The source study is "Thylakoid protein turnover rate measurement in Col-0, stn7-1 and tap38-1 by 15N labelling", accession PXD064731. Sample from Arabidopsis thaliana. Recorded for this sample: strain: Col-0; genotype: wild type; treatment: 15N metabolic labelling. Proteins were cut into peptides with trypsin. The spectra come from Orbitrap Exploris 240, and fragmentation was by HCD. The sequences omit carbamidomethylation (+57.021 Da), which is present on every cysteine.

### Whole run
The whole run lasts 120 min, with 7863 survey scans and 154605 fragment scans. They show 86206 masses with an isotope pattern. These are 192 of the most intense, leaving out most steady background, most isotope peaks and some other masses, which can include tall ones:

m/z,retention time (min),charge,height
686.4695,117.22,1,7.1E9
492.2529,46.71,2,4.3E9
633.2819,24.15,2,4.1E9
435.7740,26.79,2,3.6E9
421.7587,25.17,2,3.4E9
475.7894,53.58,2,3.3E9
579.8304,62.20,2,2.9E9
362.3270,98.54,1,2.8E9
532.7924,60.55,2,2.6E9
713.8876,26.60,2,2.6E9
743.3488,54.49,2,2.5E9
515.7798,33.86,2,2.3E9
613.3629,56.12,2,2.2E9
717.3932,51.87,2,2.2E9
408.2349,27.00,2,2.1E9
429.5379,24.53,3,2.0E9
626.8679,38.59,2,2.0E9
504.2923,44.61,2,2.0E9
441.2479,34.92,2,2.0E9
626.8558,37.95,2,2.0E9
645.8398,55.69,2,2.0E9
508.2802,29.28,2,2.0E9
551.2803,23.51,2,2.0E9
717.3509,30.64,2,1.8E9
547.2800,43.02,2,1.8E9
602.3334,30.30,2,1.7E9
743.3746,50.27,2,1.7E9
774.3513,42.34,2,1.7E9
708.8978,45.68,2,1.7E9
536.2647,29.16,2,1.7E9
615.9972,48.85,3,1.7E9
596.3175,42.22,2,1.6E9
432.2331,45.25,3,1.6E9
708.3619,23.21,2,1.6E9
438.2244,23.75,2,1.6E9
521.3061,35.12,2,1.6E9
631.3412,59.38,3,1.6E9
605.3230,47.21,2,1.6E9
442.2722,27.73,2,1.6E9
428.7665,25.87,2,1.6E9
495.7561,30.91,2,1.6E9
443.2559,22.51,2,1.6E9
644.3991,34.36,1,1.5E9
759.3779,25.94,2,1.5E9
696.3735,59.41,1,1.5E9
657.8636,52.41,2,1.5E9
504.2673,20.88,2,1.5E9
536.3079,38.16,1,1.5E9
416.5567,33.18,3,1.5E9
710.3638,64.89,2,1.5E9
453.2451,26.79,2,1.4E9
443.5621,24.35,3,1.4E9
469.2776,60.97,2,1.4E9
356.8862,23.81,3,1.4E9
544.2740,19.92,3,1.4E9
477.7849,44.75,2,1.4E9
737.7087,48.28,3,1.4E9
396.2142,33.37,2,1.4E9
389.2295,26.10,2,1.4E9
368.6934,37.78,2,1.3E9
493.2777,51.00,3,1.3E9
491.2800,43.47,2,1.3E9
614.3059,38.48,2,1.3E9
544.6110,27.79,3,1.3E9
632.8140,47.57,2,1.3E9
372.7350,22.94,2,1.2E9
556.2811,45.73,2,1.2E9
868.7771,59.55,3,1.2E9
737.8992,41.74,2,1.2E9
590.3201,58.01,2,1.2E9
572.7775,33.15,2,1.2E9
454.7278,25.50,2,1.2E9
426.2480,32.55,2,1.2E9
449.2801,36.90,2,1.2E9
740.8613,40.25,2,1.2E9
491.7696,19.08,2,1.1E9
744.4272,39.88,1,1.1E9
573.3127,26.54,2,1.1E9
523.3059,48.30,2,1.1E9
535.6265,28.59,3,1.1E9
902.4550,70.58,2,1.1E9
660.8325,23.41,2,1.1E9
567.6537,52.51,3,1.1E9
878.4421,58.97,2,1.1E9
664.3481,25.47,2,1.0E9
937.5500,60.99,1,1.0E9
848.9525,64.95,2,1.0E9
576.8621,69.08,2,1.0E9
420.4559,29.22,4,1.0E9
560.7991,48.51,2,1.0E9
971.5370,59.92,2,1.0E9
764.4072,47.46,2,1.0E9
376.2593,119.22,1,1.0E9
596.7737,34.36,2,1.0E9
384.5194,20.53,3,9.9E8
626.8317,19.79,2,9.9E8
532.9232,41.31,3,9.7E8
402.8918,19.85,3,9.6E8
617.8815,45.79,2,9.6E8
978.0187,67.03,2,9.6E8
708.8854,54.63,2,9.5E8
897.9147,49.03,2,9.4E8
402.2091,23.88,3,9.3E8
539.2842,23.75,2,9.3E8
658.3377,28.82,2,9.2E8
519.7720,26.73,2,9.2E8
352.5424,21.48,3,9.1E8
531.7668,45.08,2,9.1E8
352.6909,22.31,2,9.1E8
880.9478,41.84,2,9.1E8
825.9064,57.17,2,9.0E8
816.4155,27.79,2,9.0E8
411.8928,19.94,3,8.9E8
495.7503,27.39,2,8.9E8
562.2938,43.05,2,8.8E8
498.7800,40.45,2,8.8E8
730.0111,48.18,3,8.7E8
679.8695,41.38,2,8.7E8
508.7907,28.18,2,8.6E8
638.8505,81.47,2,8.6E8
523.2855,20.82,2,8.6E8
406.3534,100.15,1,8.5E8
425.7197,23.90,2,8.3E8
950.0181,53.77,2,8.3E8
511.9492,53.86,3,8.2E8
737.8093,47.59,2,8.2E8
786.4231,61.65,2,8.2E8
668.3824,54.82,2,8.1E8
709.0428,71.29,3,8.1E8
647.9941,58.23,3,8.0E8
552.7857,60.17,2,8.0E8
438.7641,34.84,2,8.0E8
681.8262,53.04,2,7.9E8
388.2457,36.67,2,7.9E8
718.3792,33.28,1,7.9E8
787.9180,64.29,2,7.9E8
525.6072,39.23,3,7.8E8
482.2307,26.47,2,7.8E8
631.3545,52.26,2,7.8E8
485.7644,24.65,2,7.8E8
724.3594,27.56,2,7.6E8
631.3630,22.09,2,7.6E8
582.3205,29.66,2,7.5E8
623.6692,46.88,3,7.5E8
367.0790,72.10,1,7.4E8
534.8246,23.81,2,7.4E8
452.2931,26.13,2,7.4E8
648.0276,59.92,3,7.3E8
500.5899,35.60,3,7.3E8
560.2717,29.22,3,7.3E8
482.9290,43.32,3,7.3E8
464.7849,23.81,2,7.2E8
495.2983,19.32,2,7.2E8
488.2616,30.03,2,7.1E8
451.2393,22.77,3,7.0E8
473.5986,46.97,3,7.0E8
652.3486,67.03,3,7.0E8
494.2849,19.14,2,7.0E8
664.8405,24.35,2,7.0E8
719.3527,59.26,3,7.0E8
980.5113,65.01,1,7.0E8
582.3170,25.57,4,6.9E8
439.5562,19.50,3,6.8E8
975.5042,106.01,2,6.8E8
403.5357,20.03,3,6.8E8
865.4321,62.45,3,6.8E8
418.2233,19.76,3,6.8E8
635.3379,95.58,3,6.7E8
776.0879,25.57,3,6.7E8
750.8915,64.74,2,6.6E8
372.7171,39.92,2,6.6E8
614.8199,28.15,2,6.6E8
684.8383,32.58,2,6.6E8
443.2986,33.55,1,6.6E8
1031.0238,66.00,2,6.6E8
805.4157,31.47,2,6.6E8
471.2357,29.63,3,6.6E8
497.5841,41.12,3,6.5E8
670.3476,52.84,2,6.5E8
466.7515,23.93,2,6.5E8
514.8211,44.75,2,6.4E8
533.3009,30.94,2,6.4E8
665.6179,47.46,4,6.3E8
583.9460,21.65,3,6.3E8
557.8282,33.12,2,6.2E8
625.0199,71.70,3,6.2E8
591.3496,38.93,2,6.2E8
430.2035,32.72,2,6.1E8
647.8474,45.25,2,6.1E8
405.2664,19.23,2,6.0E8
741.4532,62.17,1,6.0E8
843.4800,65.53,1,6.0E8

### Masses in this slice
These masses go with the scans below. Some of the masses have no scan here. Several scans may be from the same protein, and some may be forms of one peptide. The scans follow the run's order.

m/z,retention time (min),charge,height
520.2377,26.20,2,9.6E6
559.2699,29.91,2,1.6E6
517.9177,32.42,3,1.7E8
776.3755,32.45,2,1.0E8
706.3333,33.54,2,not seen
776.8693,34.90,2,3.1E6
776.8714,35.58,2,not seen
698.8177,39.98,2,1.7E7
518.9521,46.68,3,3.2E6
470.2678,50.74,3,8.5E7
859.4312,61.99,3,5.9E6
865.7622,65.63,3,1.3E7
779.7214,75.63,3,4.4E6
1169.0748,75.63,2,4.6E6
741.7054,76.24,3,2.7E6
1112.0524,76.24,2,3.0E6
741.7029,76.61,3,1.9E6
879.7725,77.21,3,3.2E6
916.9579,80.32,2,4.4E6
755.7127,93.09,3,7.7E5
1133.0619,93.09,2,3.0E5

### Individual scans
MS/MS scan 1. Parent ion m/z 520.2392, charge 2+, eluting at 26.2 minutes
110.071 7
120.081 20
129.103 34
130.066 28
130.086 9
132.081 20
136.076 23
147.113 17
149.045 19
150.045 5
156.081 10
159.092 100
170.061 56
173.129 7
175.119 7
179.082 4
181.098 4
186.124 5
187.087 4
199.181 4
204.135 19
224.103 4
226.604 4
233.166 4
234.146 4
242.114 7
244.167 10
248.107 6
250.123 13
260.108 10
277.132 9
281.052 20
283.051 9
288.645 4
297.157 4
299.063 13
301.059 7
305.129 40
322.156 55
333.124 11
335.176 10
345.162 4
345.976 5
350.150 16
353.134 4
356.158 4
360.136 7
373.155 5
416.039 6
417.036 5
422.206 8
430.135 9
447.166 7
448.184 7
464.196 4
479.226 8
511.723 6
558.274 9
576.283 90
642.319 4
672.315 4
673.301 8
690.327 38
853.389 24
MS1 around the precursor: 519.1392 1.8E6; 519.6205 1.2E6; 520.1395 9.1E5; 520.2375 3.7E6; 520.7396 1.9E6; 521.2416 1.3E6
Best candidate: WYNPGSMGK (0.99)
From: Photosystem I chlorophyll a/b-binding protein 3-1, chloroplastic (LHCA3, Q9SY97)
Fragment annotation:
110.071 7 unknown
120.081 20 unknown
129.103 34 y1-H2O
130.066 28 unknown
130.086 9 y1-NH3
132.081 20 unknown
136.076 23 immonium Y
147.113 17 y1
149.045 19 unknown
150.045 5 unknown
156.081 10 unknown
159.092 100 immonium W
170.061 56 unknown
173.129 7 unknown
175.119 7 unknown
179.082 4 unknown
181.098 4 unknown
186.124 5 y2-H2O
187.087 4 unknown
199.181 4 unknown
204.135 19 y2
224.103 4 PGS-H2O internal
226.604 4 unknown
233.166 4 unknown
234.146 4 unknown
242.114 7 PGS internal
244.167 10 unknown
248.107 6 unknown
250.123 13 unknown
260.108 10 unknown
277.132 9 unknown
281.052 20 unknown
283.051 9 unknown
288.645 4 y6++
297.157 4 unknown
299.063 13 unknown
301.059 7 unknown
305.129 40 unknown
322.156 55 a2
333.124 11 GSMG internal
335.176 10 y3
345.162 4 unknown
345.976 5 unknown
350.150 16 b2
353.134 4 unknown
356.158 4 NPGS internal
360.136 7 unknown
373.155 5 PGSM internal
416.039 6 unknown
417.036 5 unknown
422.206 8 y4
430.135 9 unknown
447.166 7 b3-NH3
448.184 7 unknown
464.196 4 b3
479.226 8 y5
511.723 6 prec-NH3++
558.274 9 y6-H2O
576.283 90 y6
642.319 4 unknown
672.315 4 y7-H2O
673.301 8 y7-NH3
690.327 38 y7
853.389 24 y8

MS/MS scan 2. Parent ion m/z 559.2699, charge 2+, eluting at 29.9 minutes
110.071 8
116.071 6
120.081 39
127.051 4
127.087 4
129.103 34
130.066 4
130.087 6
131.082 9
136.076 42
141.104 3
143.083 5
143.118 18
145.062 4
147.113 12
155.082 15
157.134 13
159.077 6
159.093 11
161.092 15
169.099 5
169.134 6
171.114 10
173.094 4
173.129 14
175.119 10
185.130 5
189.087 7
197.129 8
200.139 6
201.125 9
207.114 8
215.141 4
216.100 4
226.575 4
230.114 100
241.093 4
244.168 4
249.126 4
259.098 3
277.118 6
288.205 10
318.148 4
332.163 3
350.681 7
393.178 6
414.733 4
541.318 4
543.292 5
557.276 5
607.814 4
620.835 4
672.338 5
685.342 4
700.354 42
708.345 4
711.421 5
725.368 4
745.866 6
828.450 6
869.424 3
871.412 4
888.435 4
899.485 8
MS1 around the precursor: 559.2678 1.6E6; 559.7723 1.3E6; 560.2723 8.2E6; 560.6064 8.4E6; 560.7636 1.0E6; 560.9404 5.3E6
Best candidate: GLAGSGNPAYPGG (0.40)
From: Photosystem I chlorophyll a/b-binding protein 3-1, chloroplastic (LHCA3, Q9SY97), if the peptide is right
Fragment annotation:
110.071 8 unknown
116.071 6 unknown
120.081 39 unknown
127.051 4 unknown
127.087 4 unknown
129.103 34 unknown
130.066 4 unknown
130.087 6 unknown
131.082 9 unknown
136.076 42 immonium Y
141.104 3 unknown
143.083 5 unknown
143.118 18 a2
145.062 4 unknown
147.113 12 unknown
155.082 15 unknown
157.134 13 unknown
159.077 6 unknown
159.093 11 unknown
161.092 15 unknown
169.099 5 unknown
169.134 6 unknown
171.114 10 b2
173.094 4 unknown
173.129 14 unknown
175.119 10 unknown
185.130 5 unknown
189.087 7 unknown
197.129 8 unknown
200.139 6 unknown
201.125 9 unknown
207.114 8 unknown
215.141 4 unknown
216.100 4 AGS internal
226.575 4 unknown
230.114 100 y3
241.093 4 unknown
244.168 4 unknown
249.126 4 unknown
259.098 3 unknown
277.118 6 unknown
288.205 10 unknown
318.148 4 YPG internal
332.163 3 PAY internal
350.681 7 unknown
393.178 6 y4
414.733 4 unknown
541.318 4 unknown
543.292 5 unknown
557.276 5 b7
607.814 4 unknown
620.835 4 unknown
672.338 5 unknown
685.342 4 unknown
700.354 42 unknown
708.345 4 b9-NH3
711.421 5 unknown
725.368 4 b9
745.866 6 unknown
828.450 6 unknown
869.424 3 unknown
871.412 4 b10-NH3
888.435 4 b10
899.485 8 unknown

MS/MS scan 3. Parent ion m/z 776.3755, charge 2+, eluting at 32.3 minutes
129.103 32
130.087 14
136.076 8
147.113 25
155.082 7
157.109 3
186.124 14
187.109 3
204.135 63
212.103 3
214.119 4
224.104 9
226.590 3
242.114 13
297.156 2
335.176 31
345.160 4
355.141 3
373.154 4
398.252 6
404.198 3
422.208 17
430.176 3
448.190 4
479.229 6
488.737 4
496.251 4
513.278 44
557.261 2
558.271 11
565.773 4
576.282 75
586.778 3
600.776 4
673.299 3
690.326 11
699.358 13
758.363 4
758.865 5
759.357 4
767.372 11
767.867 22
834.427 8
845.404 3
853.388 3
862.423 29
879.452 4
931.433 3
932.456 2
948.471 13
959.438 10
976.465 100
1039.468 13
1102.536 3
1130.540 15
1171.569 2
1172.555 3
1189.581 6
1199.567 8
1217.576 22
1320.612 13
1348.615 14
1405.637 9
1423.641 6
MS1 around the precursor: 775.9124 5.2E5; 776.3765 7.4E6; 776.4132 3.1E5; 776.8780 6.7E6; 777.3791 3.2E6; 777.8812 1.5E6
Compared with scan 1, the neutral mass is about 512.27 Da heavier. Shared peaks include that scan's y1, y2, y3, y4, y5, y6, y7 and y8. Shifted by that mass: that scan's b2 to 862.423 (b6 here), b3 to 976.465 (b7 here).
Best candidate: RLQDWYNPGSMGK (0.99)
From: Photosystem I chlorophyll a/b-binding protein 3-1, chloroplastic (LHCA3, Q9SY97)
Fragment annotation:
129.103 32 y1-H2O
130.087 14 y1-NH3
136.076 8 immonium Y
147.113 25 y1
155.082 7 PG internal
157.109 3 unknown
186.124 14 y2-H2O
187.109 3 y2-NH3
204.135 63 y2
212.103 3 NP internal
214.119 4 unknown
224.104 9 PGS-H2O internal
226.590 3 unknown
242.114 13 PGS internal
297.156 2 unknown
335.176 31 y3
345.160 4 unknown
355.141 3 unknown
373.154 4 PGSM internal
398.252 6 b3
404.198 3 y4-H2O
422.208 17 y4
430.176 3 QDW internal
448.190 4 unknown
479.229 6 y5
488.737 4 b7++
496.251 4 b4-NH3
513.278 44 b4
557.261 2 b9-NH3++
558.271 11 y6-H2O
565.773 4 b9++
576.282 75 y6
586.778 3 unknown
600.776 4 b10-NH3++
673.299 3 y7-NH3
690.326 11 y7
699.358 13 b5
758.363 4 unknown
758.865 5 unknown
759.357 4 unknown
767.372 11 prec-H2O++
767.867 22 prec-NH3++
834.427 8 a6
845.404 3 b6-NH3
853.388 3 y8
862.423 29 b6
879.452 4 unknown
931.433 3 unknown
932.456 2 unknown
948.471 13 a7
959.438 10 b7-NH3
976.465 100 b7
1039.468 13 y9
1102.536 3 unknown
1130.540 15 b9
1171.569 2 unknown
1172.555 3 unknown
1189.581 6 a10
1199.567 8 b10-H2O
1217.576 22 b10
1320.612 13 a11
1348.615 14 b11
1405.637 9 b12
1423.641 6 unknown

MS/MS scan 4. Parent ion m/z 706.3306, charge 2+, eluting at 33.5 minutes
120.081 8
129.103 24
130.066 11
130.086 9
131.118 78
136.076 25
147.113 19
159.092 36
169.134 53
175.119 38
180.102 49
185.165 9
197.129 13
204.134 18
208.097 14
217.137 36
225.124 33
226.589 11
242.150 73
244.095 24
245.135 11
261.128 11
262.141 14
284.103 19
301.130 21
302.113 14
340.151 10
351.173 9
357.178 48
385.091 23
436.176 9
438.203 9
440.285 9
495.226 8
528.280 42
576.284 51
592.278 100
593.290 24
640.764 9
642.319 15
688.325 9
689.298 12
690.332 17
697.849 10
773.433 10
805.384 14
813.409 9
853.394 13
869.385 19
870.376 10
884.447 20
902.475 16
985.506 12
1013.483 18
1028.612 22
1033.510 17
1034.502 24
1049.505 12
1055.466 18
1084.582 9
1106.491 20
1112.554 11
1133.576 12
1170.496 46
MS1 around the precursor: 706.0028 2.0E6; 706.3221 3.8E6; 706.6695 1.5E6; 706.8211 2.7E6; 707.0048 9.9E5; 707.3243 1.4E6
Best candidate: LQDWYNPGSM[Oxidation]GK (0.90)
From: Photosystem I chlorophyll a/b-binding protein 3-1, chloroplastic (LHCA3, Q9SY97)
Fragment annotation:
120.081 8 unknown
129.103 24 y1-H2O
130.066 11 unknown
130.086 9 y1-NH3
131.118 78 unknown
136.076 25 immonium Y
147.113 19 y1
159.092 36 immonium W
169.134 53 unknown
175.119 38 unknown
180.102 49 unknown
185.165 9 unknown
197.129 13 unknown
204.134 18 y2
208.097 14 unknown
217.137 36 unknown
225.124 33 b2-NH3
226.589 11 unknown
242.150 73 b2
244.095 24 unknown
245.135 11 unknown
261.128 11 unknown
262.141 14 unknown
284.103 19 unknown
301.130 21 unknown
302.113 14 unknown
340.151 10 b3-NH3
351.173 9 y3
357.178 48 b3
385.091 23 unknown
436.176 9 unknown
438.203 9 y4
440.285 9 unknown
495.226 8 y5
528.280 42 y6-CH4SO
576.284 51 unknown
592.278 100 y6
593.290 24 unknown
640.764 9 unknown
642.319 15 y7-CH4SO
688.325 9 unknown
689.298 12 b5-NH3
690.332 17 unknown
697.849 10 unknown
773.433 10 unknown
805.384 14 y8-CH4SO
813.409 9 unknown
853.394 13 unknown
869.385 19 y8
870.376 10 unknown
884.447 20 unknown
902.475 16 unknown
985.506 12 unknown
1013.483 18 unknown
1028.612 22 unknown
1033.510 17 unknown
1034.502 24 unknown
1049.505 12 unknown
1055.466 18 y9
1084.582 9 unknown
1106.491 20 y10-CH4SO
1112.554 11 unknown
1133.576 12 unknown
1170.496 46 y10

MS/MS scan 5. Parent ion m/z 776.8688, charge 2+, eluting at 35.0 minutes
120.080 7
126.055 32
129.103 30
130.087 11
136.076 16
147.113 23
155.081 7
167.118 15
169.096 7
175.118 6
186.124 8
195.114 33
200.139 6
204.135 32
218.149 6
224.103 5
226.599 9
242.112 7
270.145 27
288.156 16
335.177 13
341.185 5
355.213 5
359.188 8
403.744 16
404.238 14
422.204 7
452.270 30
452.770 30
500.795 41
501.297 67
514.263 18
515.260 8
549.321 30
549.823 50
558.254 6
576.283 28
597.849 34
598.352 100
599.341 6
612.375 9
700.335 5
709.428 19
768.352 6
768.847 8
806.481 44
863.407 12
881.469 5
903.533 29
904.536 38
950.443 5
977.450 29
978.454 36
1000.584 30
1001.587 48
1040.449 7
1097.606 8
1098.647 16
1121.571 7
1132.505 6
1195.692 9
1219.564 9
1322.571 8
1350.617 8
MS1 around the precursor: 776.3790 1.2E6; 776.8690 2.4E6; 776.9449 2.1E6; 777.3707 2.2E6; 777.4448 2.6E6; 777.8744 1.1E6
Against scan 3, this peptide measures about 0.99 Da heavier. The peaks in common include scan 3's y1, y2, y3, y4 and y6. Moved by the same mass: scan 3's b4 to 514.263, b6 to 863.407, b7 to 977.450.
Best candidate: RLQ[Deamidated]DWYNPGSMGK (0.95)
From: Photosystem I chlorophyll a/b-binding protein 3-1, chloroplastic (LHCA3, Q9SY97)
Fragment annotation:
120.080 7 unknown
126.055 32 unknown
129.103 30 y1-H2O
130.087 11 y1-NH3
136.076 16 immonium Y
147.113 23 y1
155.081 7 unknown
167.118 15 unknown
169.096 7 unknown
175.118 6 unknown
186.124 8 y2-H2O
195.114 33 unknown
200.139 6 unknown
204.135 32 y2
218.149 6 unknown
224.103 5 unknown
226.599 9 unknown
242.112 7 unknown
270.145 27 unknown
288.156 16 unknown
335.177 13 y3
341.185 5 unknown
355.213 5 unknown
359.188 8 unknown
403.744 16 unknown
404.238 14 unknown
422.204 7 y4
452.270 30 unknown
452.770 30 unknown
500.795 41 unknown
501.297 67 unknown
514.263 18 b4
515.260 8 unknown
549.321 30 unknown
549.823 50 unknown
558.254 6 unknown
576.283 28 y6
597.849 34 unknown
598.352 100 unknown
599.341 6 unknown
612.375 9 unknown
700.335 5 unknown
709.428 19 unknown
768.352 6 prec-NH3++
768.847 8 prec-NH3++ isotope
806.481 44 unknown
863.407 12 b6
881.469 5 unknown
903.533 29 unknown
904.536 38 unknown
950.443 5 unknown
977.450 29 b7
978.454 36 unknown
1000.584 30 unknown
1001.587 48 unknown
1040.449 7 unknown
1097.606 8 unknown
1098.647 16 unknown
1121.571 7 unknown
1132.505 6 unknown
1195.692 9 unknown
1219.564 9 unknown
1322.571 8 unknown
1350.617 8 unknown

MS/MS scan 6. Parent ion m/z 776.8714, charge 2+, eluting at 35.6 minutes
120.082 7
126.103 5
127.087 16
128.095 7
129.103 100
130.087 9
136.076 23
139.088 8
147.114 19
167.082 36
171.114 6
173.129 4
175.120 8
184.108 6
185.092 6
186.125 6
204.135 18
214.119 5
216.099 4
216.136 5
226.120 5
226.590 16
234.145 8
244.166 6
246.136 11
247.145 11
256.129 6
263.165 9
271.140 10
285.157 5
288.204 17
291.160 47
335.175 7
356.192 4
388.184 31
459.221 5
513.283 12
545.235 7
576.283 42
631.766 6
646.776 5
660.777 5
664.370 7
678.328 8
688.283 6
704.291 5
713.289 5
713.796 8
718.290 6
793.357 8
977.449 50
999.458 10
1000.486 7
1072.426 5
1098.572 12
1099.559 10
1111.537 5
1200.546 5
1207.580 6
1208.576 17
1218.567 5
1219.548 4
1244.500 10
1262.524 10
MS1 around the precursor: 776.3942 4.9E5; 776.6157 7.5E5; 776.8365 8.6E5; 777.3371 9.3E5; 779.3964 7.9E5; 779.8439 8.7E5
The same precursor as scan 5. A modification may sit on another residue here, which would move the fragments between the two sites. The peaks in common include that scan's b7, y1, y2, y3 and y6.
Best candidate: RLQDWYN[Deamidated]PGSMGK (0.80)
From: Photosystem I chlorophyll a/b-binding protein 3-1, chloroplastic (LHCA3, Q9SY97), if the peptide is right
Fragment annotation:
120.082 7 unknown
126.103 5 unknown
127.087 16 unknown
128.095 7 unknown
129.103 100 y1-H2O
130.087 9 y1-NH3
136.076 23 immonium Y
139.088 8 unknown
147.114 19 y1
167.082 36 unknown
171.114 6 unknown
173.129 4 unknown
175.120 8 unknown
184.108 6 unknown
185.092 6 unknown
186.125 6 y2-H2O
204.135 18 y2
214.119 5 unknown
216.099 4 unknown
216.136 5 unknown
226.120 5 unknown
226.590 16 unknown
234.145 8 unknown
244.166 6 unknown
246.136 11 unknown
247.145 11 unknown
256.129 6 unknown
263.165 9 unknown
271.140 10 unknown
285.157 5 unknown
288.204 17 unknown
291.160 47 unknown
335.175 7 y3
356.192 4 unknown
388.184 31 unknown
459.221 5 unknown
513.283 12 b4
545.235 7 unknown
576.283 42 y6
631.766 6 unknown
646.776 5 unknown
660.777 5 unknown
664.370 7 unknown
678.328 8 unknown
688.283 6 unknown
704.291 5 unknown
713.289 5 unknown
713.796 8 unknown
718.290 6 unknown
793.357 8 unknown
977.449 50 b7
999.458 10 unknown
1000.486 7 unknown
1072.426 5 unknown
1098.572 12 unknown
1099.559 10 unknown
1111.537 5 unknown
1200.546 5 b10-H2O
1207.580 6 unknown
1208.576 17 unknown
1218.567 5 b10
1219.548 4 unknown
1244.500 10 unknown
1262.524 10 unknown

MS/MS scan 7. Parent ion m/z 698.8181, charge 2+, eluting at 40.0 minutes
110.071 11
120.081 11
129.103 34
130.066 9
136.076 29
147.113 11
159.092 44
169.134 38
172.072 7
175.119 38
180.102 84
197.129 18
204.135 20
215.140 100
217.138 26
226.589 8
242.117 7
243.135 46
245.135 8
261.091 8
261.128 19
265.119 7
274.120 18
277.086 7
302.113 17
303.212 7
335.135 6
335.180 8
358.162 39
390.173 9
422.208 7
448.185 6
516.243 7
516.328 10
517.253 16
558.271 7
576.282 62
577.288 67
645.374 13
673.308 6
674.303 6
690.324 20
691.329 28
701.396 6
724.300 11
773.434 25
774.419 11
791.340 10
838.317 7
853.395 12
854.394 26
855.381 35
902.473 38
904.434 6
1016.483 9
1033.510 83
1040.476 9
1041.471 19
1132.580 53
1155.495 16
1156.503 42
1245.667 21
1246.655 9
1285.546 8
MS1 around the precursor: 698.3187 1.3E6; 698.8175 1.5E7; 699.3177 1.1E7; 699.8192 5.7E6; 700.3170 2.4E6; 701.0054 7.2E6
Relative to scan 5, the neutral mass is about 156.10 Da lighter. Recurring here: scan 5's y1, y2, y4 and y6. Shifted by that mass: scan 5's b4 to 358.162 (b3 here).
Best candidate: LQ[Deamidated]DWYNPGSMGK (0.99)
From: Photosystem I chlorophyll a/b-binding protein 3-1, chloroplastic (LHCA3, Q9SY97)
Fragment annotation:
110.071 11 unknown
120.081 11 unknown
129.103 34 y1-H2O
130.066 9 unknown
136.076 29 immonium Y
147.113 11 y1
159.092 44 immonium W
169.134 38 unknown
172.072 7 unknown
175.119 38 unknown
180.102 84 unknown
197.129 18 unknown
204.135 20 y2
215.140 100 a2
217.138 26 unknown
226.589 8 unknown
242.117 7 PGS internal
243.135 46 b2
245.135 8 unknown
261.091 8 unknown
261.128 19 unknown
265.119 7 unknown
274.120 18 unknown
277.086 7 unknown
302.113 17 unknown
303.212 7 unknown
335.135 6 unknown
335.180 8 unknown
358.162 39 b3
390.173 9 unknown
422.208 7 y4
448.185 6 unknown
516.243 7 unknown
516.328 10 unknown
517.253 16 unknown
558.271 7 y6-H2O
576.282 62 y6
577.288 67 unknown
645.374 13 unknown
673.308 6 unknown
674.303 6 unknown
690.324 20 y7
691.329 28 unknown
701.396 6 unknown
724.300 11 unknown
773.434 25 unknown
774.419 11 unknown
791.340 10 unknown
838.317 7 unknown
853.395 12 y8
854.394 26 unknown
855.381 35 unknown
902.473 38 unknown
904.434 6 unknown
1016.483 9 unknown
1033.510 83 unknown
1040.476 9 unknown
1041.471 19 unknown
1132.580 53 unknown
1155.495 16 unknown
1156.503 42 unknown
1245.667 21 unknown
1246.655 9 unknown
1285.546 8 unknown

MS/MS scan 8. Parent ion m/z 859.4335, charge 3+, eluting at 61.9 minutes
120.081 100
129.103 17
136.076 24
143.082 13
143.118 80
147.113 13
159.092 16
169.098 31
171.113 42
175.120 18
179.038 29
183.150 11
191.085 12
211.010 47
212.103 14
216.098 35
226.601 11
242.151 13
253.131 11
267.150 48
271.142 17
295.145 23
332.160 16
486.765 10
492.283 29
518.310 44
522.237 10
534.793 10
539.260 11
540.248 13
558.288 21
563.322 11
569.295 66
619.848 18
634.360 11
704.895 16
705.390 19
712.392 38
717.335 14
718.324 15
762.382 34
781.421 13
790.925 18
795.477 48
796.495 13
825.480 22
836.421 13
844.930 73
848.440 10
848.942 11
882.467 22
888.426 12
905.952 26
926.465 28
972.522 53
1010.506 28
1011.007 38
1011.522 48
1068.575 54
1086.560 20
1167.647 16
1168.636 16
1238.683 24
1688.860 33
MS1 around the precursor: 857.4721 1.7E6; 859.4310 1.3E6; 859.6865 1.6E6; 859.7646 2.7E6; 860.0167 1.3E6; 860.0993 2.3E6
Best candidate: GLAGSGNPAYPGGPFFNPLGFGKD[Dehydrated]EK (0.30); else GLAGSGNPAYPGGPFFNPLGFGKDE[Dehydrated]K (0.05)
From: Photosystem I chlorophyll a/b-binding protein 3-1, chloroplastic (LHCA3, Q9SY97), if the peptide is right
Fragment annotation for the first candidate:
120.081 100 immonium F
129.103 17 y1-H2O
136.076 24 immonium Y
143.082 13 unknown
143.118 80 a2
147.113 13 y1
159.092 16 unknown
169.098 31 unknown
171.113 42 b2
175.120 18 unknown
179.038 29 unknown
183.150 11 unknown
191.085 12 unknown
211.010 47 unknown
212.103 14 PGG internal
216.098 35 AGS internal
226.601 11 unknown
242.151 13 b3
253.131 11 unknown
267.150 48 unknown
271.142 17 unknown
295.145 23 unknown
332.160 16 PAY internal
486.765 10 y9++
492.283 29 unknown
518.310 44 unknown
522.237 10 unknown
534.793 10 unknown
539.260 11 b7-H2O
540.248 13 b7-NH3
558.288 21 y5
563.322 11 unknown
569.295 66 unknown
619.848 18 unknown
634.360 11 unknown
704.895 16 unknown
705.390 19 unknown
712.392 38 unknown
717.335 14 unknown
718.324 15 unknown
762.382 34 y7
781.421 13 unknown
790.925 18 unknown
795.477 48 unknown
796.495 13 unknown
825.480 22 unknown
836.421 13 y16-NH3++
844.930 73 y16++
848.440 10 unknown
848.942 11 unknown
882.467 22 unknown
888.426 12 b10
905.952 26 unknown
926.465 28 y17++
972.522 53 y9
1010.506 28 y19++
1011.007 38 y19++ isotope
1011.522 48 unknown
1068.575 54 unknown
1086.560 20 y10
1167.647 16 unknown
1168.636 16 unknown
1238.683 24 unknown
1688.860 33 y16

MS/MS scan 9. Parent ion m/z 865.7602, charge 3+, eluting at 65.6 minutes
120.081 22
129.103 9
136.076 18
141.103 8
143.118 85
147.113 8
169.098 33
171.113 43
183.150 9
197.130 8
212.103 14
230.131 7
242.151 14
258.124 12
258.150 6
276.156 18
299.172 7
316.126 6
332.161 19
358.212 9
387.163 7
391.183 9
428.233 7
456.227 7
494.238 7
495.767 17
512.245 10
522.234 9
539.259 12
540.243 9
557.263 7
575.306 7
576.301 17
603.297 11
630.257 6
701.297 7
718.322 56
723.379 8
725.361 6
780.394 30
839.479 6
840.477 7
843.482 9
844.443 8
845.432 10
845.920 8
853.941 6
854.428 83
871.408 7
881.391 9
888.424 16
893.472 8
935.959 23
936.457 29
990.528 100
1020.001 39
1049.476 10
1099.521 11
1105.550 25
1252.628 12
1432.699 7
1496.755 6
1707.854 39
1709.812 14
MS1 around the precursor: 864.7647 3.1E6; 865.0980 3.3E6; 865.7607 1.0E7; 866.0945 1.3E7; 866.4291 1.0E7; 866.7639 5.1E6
Best candidate: GLAGSGNPAYPGGPFFN[Deamidated]PLGFGKDEK (0.99)
From: Photosystem I chlorophyll a/b-binding protein 3-1, chloroplastic (LHCA3, Q9SY97)
Fragment annotation:
120.081 22 immonium F
129.103 9 y1-H2O
136.076 18 immonium Y
141.103 8 PA-CO internal
143.118 85 a2
147.113 8 y1
169.098 33 PA internal
171.113 43 b2
183.150 9 unknown
197.130 8 unknown
212.103 14 NP internal
230.131 7 unknown
242.151 14 b3
258.124 12 unknown
258.150 6 y2-H2O
276.156 18 y2
299.172 7 b4
316.126 6 GSGN internal
332.161 19 PAY internal
358.212 9 unknown
387.163 7 unknown
391.183 9 y3
428.233 7 unknown
456.227 7 PGGPF internal
494.238 7 unknown
495.767 17 y9++
512.245 10 unknown
522.234 9 unknown
539.259 12 b7-H2O
540.243 9 b7-NH3
557.263 7 b7
575.306 7 unknown
576.301 17 y5
603.297 11 PGGPFF internal
630.257 6 unknown
701.297 7 unknown
718.322 56 unknown
723.379 8 unknown
725.361 6 b9
780.394 30 y7
839.479 6 unknown
840.477 7 unknown
843.482 9 unknown
844.443 8 unknown
845.432 10 unknown
845.920 8 y16-NH3++
853.941 6 unknown
854.428 83 y16++
871.408 7 b10-NH3
881.391 9 unknown
888.424 16 b10
893.472 8 y8
935.959 23 y17++
936.457 29 y17++ isotope
990.528 100 y9
1020.001 39 y19++
1049.476 10 unknown
1099.521 11 b13
1105.550 25 y10
1252.628 12 y11
1432.699 7 unknown
1496.755 6 y13
1707.854 39 y16
1709.812 14 unknown

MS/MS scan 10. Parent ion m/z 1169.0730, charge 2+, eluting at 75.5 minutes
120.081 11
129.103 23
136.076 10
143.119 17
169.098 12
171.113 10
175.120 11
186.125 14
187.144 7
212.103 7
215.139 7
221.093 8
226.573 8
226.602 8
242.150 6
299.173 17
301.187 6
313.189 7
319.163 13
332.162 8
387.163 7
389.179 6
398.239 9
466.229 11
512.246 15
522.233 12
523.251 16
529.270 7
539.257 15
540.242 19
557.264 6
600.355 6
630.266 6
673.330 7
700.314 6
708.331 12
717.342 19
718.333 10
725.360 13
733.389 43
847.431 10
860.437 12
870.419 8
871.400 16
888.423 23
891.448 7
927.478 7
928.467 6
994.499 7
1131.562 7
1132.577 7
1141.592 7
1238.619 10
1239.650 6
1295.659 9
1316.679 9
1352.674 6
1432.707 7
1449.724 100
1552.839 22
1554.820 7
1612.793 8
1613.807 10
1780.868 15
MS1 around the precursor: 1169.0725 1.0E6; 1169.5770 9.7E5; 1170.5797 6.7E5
Relative to scan 9, this peptide measures about 258.13 Da lighter. Recurring here: scan 9's b2, b3, b4, b7, b9 and b10. Moved by the same mass: that scan's y10 to 847.431 (y8 here), y11 to 994.499 (y9 here), y13 to 1238.619 (y11 here), y16 to 1449.724 (y14 here).
Best candidate: GLAGSGNPAYPGGPFFNPLGFGKD (0.99)
From: Photosystem I chlorophyll a/b-binding protein 3-1, chloroplastic (LHCA3, Q9SY97)
Fragment annotation:
120.081 11 immonium F
129.103 23 unknown
136.076 10 immonium Y
143.119 17 a2
169.098 12 PA internal
171.113 10 b2
175.120 11 unknown
186.125 14 GK internal
187.144 7 unknown
212.103 7 NP internal
215.139 7 unknown
221.093 8 unknown
226.573 8 unknown
226.602 8 unknown
242.150 6 b3
299.173 17 b4
301.187 6 unknown
313.189 7 unknown
319.163 13 y3
332.162 8 PAY internal
387.163 7 unknown
389.179 6 unknown
398.239 9 unknown
466.229 11 y4
512.246 15 unknown
522.233 12 unknown
523.251 16 y5
529.270 7 a7
539.257 15 b7-H2O
540.242 19 b7-NH3
557.264 6 b7
600.355 6 PLGFGK internal
630.266 6 unknown
673.330 7 unknown
700.314 6 unknown
708.331 12 b9-NH3
717.342 19 unknown
718.333 10 unknown
725.360 13 b9
733.389 43 y7
847.431 10 y8
860.437 12 unknown
870.419 8 b10-H2O
871.400 16 b10-NH3
888.423 23 b10
891.448 7 unknown
927.478 7 unknown
928.467 6 unknown
994.499 7 y9
1131.562 7 y23-H2O++
1132.577 7 unknown
1141.592 7 unknown
1238.619 10 y11
1239.650 6 unknown
1295.659 9 y12
1316.679 9 unknown
1352.674 6 y13
1432.707 7 y14-NH3
1449.724 100 y14
1552.839 22 unknown
1554.820 7 unknown
1612.793 8 y15
1613.807 10 y15 isotope
1780.868 15 y17

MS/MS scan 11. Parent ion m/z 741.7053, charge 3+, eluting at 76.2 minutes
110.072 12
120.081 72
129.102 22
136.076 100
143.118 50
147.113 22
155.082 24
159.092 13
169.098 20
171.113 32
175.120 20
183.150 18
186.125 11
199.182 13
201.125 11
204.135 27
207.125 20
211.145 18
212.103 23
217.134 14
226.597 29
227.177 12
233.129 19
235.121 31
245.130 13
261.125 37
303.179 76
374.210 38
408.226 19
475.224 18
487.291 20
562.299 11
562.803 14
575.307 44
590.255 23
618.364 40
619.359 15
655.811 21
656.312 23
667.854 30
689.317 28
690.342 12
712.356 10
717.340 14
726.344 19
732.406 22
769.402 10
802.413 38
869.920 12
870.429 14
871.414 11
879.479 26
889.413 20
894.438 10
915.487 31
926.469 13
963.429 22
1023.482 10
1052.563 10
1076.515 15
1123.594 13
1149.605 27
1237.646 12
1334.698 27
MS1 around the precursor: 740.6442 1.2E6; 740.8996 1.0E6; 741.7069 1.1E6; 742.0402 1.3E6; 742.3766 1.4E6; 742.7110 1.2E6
Compared with scan 9, the neutral mass is about 372.16 Da lighter. Shared peaks include scan 9's b2 and y1. Shifted by that mass: scan 9's y5 to 204.135 (y2 here), y7 to 408.226 (y4 here), y9 to 618.364 (y6 here).
Best candidate: GLAGSGN[Deamidated]PAYPGGPFFNPLGFGK (0.90)
From: Photosystem I chlorophyll a/b-binding protein 3-1, chloroplastic (LHCA3, Q9SY97)
Fragment annotation:
110.072 12 unknown
120.081 72 immonium F
129.102 22 y1-H2O
136.076 100 immonium Y
143.118 50 a2
147.113 22 y1
155.082 24 unknown
159.092 13 unknown
169.098 20 unknown
171.113 32 b2
175.120 20 unknown
183.150 18 unknown
186.125 11 y2-H2O
199.182 13 unknown
201.125 11 unknown
204.135 27 y2
207.125 20 unknown
211.145 18 unknown
212.103 23 PGG internal
217.134 14 unknown
226.597 29 unknown
227.177 12 unknown
233.129 19 unknown
235.121 31 unknown
245.130 13 unknown
261.125 37 unknown
303.179 76 unknown
374.210 38 unknown
408.226 19 y4
475.224 18 unknown
487.291 20 unknown
562.299 11 y10++
562.803 14 y10++ isotope
575.307 44 unknown
590.255 23 unknown
618.364 40 y6
619.359 15 unknown
655.811 21 unknown
656.312 23 unknown
667.854 30 y13++
689.317 28 unknown
690.342 12 unknown
712.356 10 unknown
717.340 14 unknown
726.344 19 b9
732.406 22 y7
769.402 10 unknown
802.413 38 unknown
869.920 12 unknown
870.429 14 unknown
871.414 11 unknown
879.479 26 y8
889.413 20 b10
894.438 10 unknown
915.487 31 unknown
926.469 13 unknown
963.429 22 unknown
1023.482 10 unknown
1052.563 10 unknown
1076.515 15 unknown
1123.594 13 y10
1149.605 27 unknown
1237.646 12 y12
1334.698 27 y13

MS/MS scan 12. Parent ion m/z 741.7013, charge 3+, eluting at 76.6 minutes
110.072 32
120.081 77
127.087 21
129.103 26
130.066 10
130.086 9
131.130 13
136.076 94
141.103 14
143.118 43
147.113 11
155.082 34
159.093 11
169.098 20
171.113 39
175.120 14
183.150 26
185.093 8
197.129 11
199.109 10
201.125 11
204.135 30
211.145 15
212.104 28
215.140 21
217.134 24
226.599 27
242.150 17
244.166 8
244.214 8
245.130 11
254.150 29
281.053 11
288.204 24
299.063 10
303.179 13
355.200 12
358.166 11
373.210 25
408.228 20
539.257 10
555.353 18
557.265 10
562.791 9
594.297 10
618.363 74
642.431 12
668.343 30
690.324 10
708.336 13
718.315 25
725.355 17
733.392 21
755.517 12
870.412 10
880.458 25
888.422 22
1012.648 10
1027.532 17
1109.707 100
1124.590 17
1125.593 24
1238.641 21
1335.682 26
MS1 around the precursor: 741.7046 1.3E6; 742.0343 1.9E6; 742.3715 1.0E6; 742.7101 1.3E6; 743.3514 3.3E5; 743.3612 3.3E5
Same precursor as scan 11 and at about the same time. A modification may sit on another residue here, which would move the fragments between the two sites. Shared peaks include that scan's b2, y1, y2, y4 and y6.
Best candidate: GLAGSGNPAYPGGPFFN[Deamidated]PLGFGK (0.99)
From: Photosystem I chlorophyll a/b-binding protein 3-1, chloroplastic (LHCA3, Q9SY97)
Fragment annotation:
110.072 32 unknown
120.081 77 immonium F
127.087 21 PG-CO internal
129.103 26 y1-H2O
130.066 10 unknown
130.086 9 y1-NH3
131.130 13 unknown
136.076 94 immonium Y
141.103 14 PA-CO internal
143.118 43 a2
147.113 11 y1
155.082 34 PG internal
159.093 11 unknown
169.098 20 PA internal
171.113 39 b2
175.120 14 unknown
183.150 26 PL-CO internal
185.093 8 unknown
197.129 11 unknown
199.109 10 unknown
201.125 11 unknown
204.135 30 y2
211.145 15 PL internal
212.104 28 NP internal
215.140 21 unknown
217.134 24 PF-CO internal
226.599 27 unknown
242.150 17 b3
244.166 8 unknown
244.214 8 unknown
245.130 11 PF internal
254.150 29 unknown
281.053 11 unknown
288.204 24 unknown
299.063 10 unknown
303.179 13 unknown
355.200 12 unknown
358.166 11 unknown
373.210 25 unknown
408.228 20 y4
539.257 10 b7-H2O
555.353 18 unknown
557.265 10 b7
562.791 9 y10++
594.297 10 unknown
618.363 74 y6
642.431 12 unknown
668.343 30 y13++
690.324 10 unknown
708.336 13 b9-NH3
718.315 25 unknown
725.355 17 b9
733.392 21 y7
755.517 12 unknown
870.412 10 b10-H2O
880.458 25 y8
888.422 22 b10
1012.648 10 unknown
1027.532 17 y9
1109.707 100 unknown
1124.590 17 y10
1125.593 24 unknown
1238.641 21 y12
1335.682 26 y13

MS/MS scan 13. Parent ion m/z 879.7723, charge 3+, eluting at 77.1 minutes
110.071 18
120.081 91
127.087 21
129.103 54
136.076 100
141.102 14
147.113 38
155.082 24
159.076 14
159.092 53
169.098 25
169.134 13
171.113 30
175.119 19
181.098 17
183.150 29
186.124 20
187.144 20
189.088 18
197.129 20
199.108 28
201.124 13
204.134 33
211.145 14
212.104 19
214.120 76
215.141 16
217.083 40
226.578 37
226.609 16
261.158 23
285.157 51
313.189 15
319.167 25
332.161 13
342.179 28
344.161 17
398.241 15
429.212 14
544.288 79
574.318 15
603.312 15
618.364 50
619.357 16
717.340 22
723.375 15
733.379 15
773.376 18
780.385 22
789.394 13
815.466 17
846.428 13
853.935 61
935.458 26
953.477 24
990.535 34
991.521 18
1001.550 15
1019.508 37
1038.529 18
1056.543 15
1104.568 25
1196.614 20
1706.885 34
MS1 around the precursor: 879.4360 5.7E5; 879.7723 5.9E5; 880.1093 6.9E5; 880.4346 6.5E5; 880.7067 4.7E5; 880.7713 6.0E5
Best candidate: [Carbamyl]-GLAGSGNPAYPGGPFFNPLGFGKDEK (0.40)
From: Photosystem I chlorophyll a/b-binding protein 3-1, chloroplastic (LHCA3, Q9SY97), if the peptide is right
Fragment annotation:
110.071 18 unknown
120.081 91 immonium F
127.087 21 unknown
129.103 54 y1-H2O
136.076 100 immonium Y
141.102 14 unknown
147.113 38 y1
155.082 24 unknown
159.076 14 unknown
159.092 53 unknown
169.098 25 unknown
169.134 13 unknown
171.113 30 unknown
175.119 19 unknown
181.098 17 unknown
183.150 29 unknown
186.124 20 a2
187.144 20 unknown
189.088 18 unknown
197.129 20 unknown
199.108 28 unknown
201.124 13 unknown
204.134 33 unknown
211.145 14 unknown
212.104 19 PGG internal
214.120 76 b2
215.141 16 unknown
217.083 40 unknown
226.578 37 unknown
226.609 16 unknown
261.158 23 unknown
285.157 51 b3
313.189 15 unknown
319.167 25 unknown
332.161 13 PAY internal
342.179 28 b4
344.161 17 unknown
398.241 15 unknown
429.212 14 b5
544.288 79 unknown
574.318 15 unknown
603.312 15 unknown
618.364 50 unknown
619.357 16 unknown
717.340 22 unknown
723.375 15 y6
733.379 15 unknown
773.376 18 unknown
780.385 22 y7
789.394 13 unknown
815.466 17 unknown
846.428 13 y25+++
853.935 61 y16++
935.458 26 y17++
953.477 24 unknown
990.535 34 y9
991.521 18 unknown
1001.550 15 unknown
1019.508 37 y19++
1038.529 18 unknown
1056.543 15 unknown
1104.568 25 y10
1196.614 20 unknown
1706.885 34 y16

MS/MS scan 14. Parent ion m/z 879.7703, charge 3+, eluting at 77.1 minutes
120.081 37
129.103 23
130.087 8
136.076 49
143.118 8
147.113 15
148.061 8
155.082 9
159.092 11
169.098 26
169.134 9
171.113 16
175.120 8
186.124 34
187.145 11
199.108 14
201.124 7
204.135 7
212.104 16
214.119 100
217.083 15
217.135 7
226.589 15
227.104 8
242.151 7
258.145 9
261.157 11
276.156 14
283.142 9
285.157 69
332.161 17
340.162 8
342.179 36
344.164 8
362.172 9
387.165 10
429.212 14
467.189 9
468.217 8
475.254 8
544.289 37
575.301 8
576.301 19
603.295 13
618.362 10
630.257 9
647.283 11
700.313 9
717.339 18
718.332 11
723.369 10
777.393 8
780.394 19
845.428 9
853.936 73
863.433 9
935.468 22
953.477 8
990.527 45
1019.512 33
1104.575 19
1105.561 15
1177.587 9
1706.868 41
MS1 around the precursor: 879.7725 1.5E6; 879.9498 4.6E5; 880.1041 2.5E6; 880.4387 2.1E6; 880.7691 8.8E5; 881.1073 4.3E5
Compared with scan 9, the neutral mass is about 42.03 Da heavier. Recurring here: scan 9's y1, y2, y5, y7 and y9.
Best candidate: [Carbamyl]-GLAGSGNPAYPGGPFFNPLGFGKDEK (0.90)
From: Photosystem I chlorophyll a/b-binding protein 3-1, chloroplastic (LHCA3, Q9SY97)
Fragment annotation:
120.081 37 immonium F
129.103 23 y1-H2O
130.087 8 y1-NH3
136.076 49 immonium Y
143.118 8 LG-CO internal
147.113 15 y1
148.061 8 unknown
155.082 9 PG internal
159.092 11 unknown
169.098 26 PA internal
169.134 9 unknown
171.113 16 LG internal
175.120 8 unknown
186.124 34 a2
187.145 11 unknown
199.108 14 unknown
201.124 7 unknown
204.135 7 unknown
212.104 16 NP internal
214.119 100 b2
217.083 15 unknown
217.135 7 unknown
226.589 15 unknown
227.104 8 unknown
242.151 7 LAG internal
258.145 9 y2-H2O
261.157 11 unknown
276.156 14 y2
283.142 9 NPA internal
285.157 69 b3
332.161 17 PAY internal
340.162 8 GNPA internal
342.179 36 b4
344.164 8 unknown
362.172 9 unknown
387.165 10 unknown
429.212 14 b5
467.189 9 unknown
468.217 8 b6-H2O
475.254 8 unknown
544.289 37 unknown
575.301 8 unknown
576.301 19 y5
603.295 13 PFFNP internal
618.362 10 unknown
630.257 9 unknown
647.283 11 unknown
700.313 9 unknown
717.339 18 unknown
718.332 11 unknown
723.369 10 y6
777.393 8 unknown
780.394 19 y7
845.428 9 y16-NH3++
853.936 73 y16++
863.433 9 unknown
935.468 22 y17++
953.477 8 unknown
990.527 45 y9
1019.512 33 y19++
1104.575 19 y10
1105.561 15 unknown
1177.587 9 unknown
1706.868 41 y16

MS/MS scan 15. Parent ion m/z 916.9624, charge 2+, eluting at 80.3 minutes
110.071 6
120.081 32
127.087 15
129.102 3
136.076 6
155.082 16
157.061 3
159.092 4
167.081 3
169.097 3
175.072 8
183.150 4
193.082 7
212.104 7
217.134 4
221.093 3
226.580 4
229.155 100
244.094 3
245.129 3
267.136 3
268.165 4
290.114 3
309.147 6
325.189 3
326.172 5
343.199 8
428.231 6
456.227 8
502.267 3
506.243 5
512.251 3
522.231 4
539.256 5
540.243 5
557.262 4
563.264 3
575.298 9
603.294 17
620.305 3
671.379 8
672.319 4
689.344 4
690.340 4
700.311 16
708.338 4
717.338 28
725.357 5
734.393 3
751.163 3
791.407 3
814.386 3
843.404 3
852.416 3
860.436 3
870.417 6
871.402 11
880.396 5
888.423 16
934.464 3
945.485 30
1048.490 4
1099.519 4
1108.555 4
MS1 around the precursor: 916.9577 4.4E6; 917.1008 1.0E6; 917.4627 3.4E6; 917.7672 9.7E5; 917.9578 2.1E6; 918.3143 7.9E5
Against scan 10, this peptide measures about 504.22 Da lighter. Recurring here: scan 10's b7, b9 and b10. Shifted by that mass: that scan's y11 to 734.393 (y6 here), y14 to 945.485 (y9 here), y15 to 1108.555 (y10 here).
Best candidate: GLAGSGNPAYPGGPFFNPL (0.90)
From: Photosystem I chlorophyll a/b-binding protein 3-1, chloroplastic (LHCA3, Q9SY97)
Fragment annotation:
110.071 6 unknown
120.081 32 immonium F
127.087 15 PG-CO internal
129.102 3 unknown
136.076 6 immonium Y
155.082 16 PG internal
157.061 3 unknown
159.092 4 unknown
167.081 3 unknown
169.097 3 PA internal
175.072 8 unknown
183.150 4 unknown
193.082 7 unknown
212.104 7 NP internal
217.134 4 PF-CO internal
221.093 3 unknown
226.580 4 unknown
229.155 100 y2
244.094 3 unknown
245.129 3 PF internal
267.136 3 unknown
268.165 4 unknown
290.114 3 unknown
309.147 6 unknown
325.189 3 y3-H2O
326.172 5 y3-NH3
343.199 8 y3
428.231 6 unknown
456.227 8 PGGPF internal
502.267 3 unknown
506.243 5 PFFN internal
512.251 3 unknown
522.231 4 unknown
539.256 5 b7-H2O
540.243 5 b7-NH3
557.262 4 b7
563.264 3 unknown
575.298 9 unknown
603.294 17 PFFNP internal
620.305 3 y5-NH3
671.379 8 unknown
672.319 4 unknown
689.344 4 unknown
690.340 4 unknown
700.311 16 unknown
708.338 4 b9-NH3
717.338 28 unknown
725.357 5 b9
734.393 3 y6
751.163 3 unknown
791.407 3 y7
814.386 3 unknown
843.404 3 unknown
852.416 3 unknown
860.436 3 unknown
870.417 6 b10-H2O
871.402 11 b10-NH3
880.396 5 unknown
888.423 16 b10
934.464 3 unknown
945.485 30 y9
1048.490 4 unknown
1099.519 4 b13
1108.555 4 y10

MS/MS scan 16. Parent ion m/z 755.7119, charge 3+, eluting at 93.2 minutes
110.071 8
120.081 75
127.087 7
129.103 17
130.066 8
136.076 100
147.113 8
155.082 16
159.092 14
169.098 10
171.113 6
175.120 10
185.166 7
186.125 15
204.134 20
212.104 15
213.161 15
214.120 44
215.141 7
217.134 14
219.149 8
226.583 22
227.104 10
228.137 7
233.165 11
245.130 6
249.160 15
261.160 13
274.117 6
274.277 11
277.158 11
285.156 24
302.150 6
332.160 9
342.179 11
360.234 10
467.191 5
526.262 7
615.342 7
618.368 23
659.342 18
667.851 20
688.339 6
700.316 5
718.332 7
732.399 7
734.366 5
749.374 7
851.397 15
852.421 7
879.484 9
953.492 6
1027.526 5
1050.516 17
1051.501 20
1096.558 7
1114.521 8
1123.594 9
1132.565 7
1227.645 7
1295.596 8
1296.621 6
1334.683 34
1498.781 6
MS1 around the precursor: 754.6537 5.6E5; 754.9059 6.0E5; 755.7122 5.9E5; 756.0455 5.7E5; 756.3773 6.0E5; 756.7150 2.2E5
Relative to scan 14, the neutral mass is about 372.18 Da lighter. The peaks in common include scan 14's b2, b3, b4 and y1. Shifted by that mass, divided by the ion's charge: scan 14's y10 to 732.399 (y7 here), y16 to 1334.683 (y13 here), y16++ to 667.851 (y13++ here), y17++ to 749.374 (y14++ here).
Best candidate: [Carbamyl]-GLAGSGNPAYPGGPFFNPLGFGK (0.90)
From: Photosystem I chlorophyll a/b-binding protein 3-1, chloroplastic (LHCA3, Q9SY97)
Fragment annotation:
110.071 8 unknown
120.081 75 immonium F
127.087 7 PG-CO internal
129.103 17 y1-H2O
130.066 8 unknown
136.076 100 immonium Y
147.113 8 y1
155.082 16 PG internal
159.092 14 unknown
169.098 10 PA internal
171.113 6 LG internal
175.120 10 unknown
185.166 7 unknown
186.125 15 a2
204.134 20 y2
212.104 15 NP internal
213.161 15 unknown
214.120 44 b2
215.141 7 unknown
217.134 14 PF-CO internal
219.149 8 unknown
226.583 22 unknown
227.104 10 unknown
228.137 7 unknown
233.165 11 unknown
245.130 6 PF internal
249.160 15 unknown
261.160 13 y5++
274.117 6 unknown
274.277 11 unknown
277.158 11 unknown
285.156 24 b3
302.150 6 GPF internal
332.160 9 PAY internal
342.179 11 b4
360.234 10 unknown
467.191 5 unknown
526.262 7 unknown
615.342 7 unknown
618.368 23 y6
659.342 18 y13-NH3++
667.851 20 y13++
688.339 6 unknown
700.316 5 unknown
718.332 7 unknown
732.399 7 y7
734.366 5 unknown
749.374 7 y14++
851.397 15 unknown
852.421 7 unknown
879.484 9 y8
953.492 6 unknown
1027.526 5 unknown
1050.516 17 unknown
1051.501 20 unknown
1096.558 7 unknown
1114.521 8 unknown
1123.594 9 y10
1132.565 7 unknown
1227.645 7 unknown
1295.596 8 unknown
1296.621 6 unknown
1334.683 34 y13
1498.781 6 unknown

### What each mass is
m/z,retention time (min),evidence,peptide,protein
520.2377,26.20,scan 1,WYNPGSMGK,LHCA3
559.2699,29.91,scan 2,GLAGSGNPAYPGG (only a guess),"LHCA3, if the peptide is right"
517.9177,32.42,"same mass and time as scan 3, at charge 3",RLQDWYNPGSMGK,LHCA3
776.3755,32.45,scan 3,RLQDWYNPGSMGK,LHCA3
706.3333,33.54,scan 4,LQDWYNPGSM[Oxidation]GK,LHCA3
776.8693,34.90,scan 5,RLQ[Deamidated]DWYNPGSMGK,LHCA3
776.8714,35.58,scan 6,RLQDWYN[Deamidated]PGSMGK (uncertain),"LHCA3, if the peptide is right"
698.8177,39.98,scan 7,LQ[Deamidated]DWYNPGSMGK,LHCA3
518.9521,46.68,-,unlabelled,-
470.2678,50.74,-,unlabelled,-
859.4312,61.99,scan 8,GLAGSGNPAYPGGPFFNPLGFGKD[Dehydrated]EK (only a guess),"LHCA3, if the peptide is right"
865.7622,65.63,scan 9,GLAGSGNPAYPGGPFFN[Deamidated]PLGFGKDEK,LHCA3
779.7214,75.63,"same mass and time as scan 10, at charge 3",GLAGSGNPAYPGGPFFNPLGFGKD,LHCA3
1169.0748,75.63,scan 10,GLAGSGNPAYPGGPFFNPLGFGKD,LHCA3
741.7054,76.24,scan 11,GLAGSGN[Deamidated]PAYPGGPFFNPLGFGK,LHCA3
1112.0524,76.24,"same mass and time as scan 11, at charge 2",GLAGSGN[Deamidated]PAYPGGPFFNPLGFGK,LHCA3
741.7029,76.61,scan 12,GLAGSGNPAYPGGPFFN[Deamidated]PLGFGK,LHCA3
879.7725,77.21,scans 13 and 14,[Carbamyl]-GLAGSGNPAYPGGPFFNPLGFGKDEK,LHCA3
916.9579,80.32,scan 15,GLAGSGNPAYPGGPFFNPL,LHCA3
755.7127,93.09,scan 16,[Carbamyl]-GLAGSGNPAYPGGPFFNPLGFGK,LHCA3
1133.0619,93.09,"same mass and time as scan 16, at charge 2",[Carbamyl]-GLAGSGNPAYPGGPFFNPLGFGK,LHCA3

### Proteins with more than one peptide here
- Scans 1, 3, 4, 5, 7, 9, 10, 11, 12, 14, 15 and 16: 7 peptides of Photosystem I chlorophyll a/b-binding protein 3-1, chloroplastic (LHCA3, Q9SY97). These scans cover residues 170-182 and 191-216 of its 273 residues. Scans 2, 6, 8 and 13 may belong here too.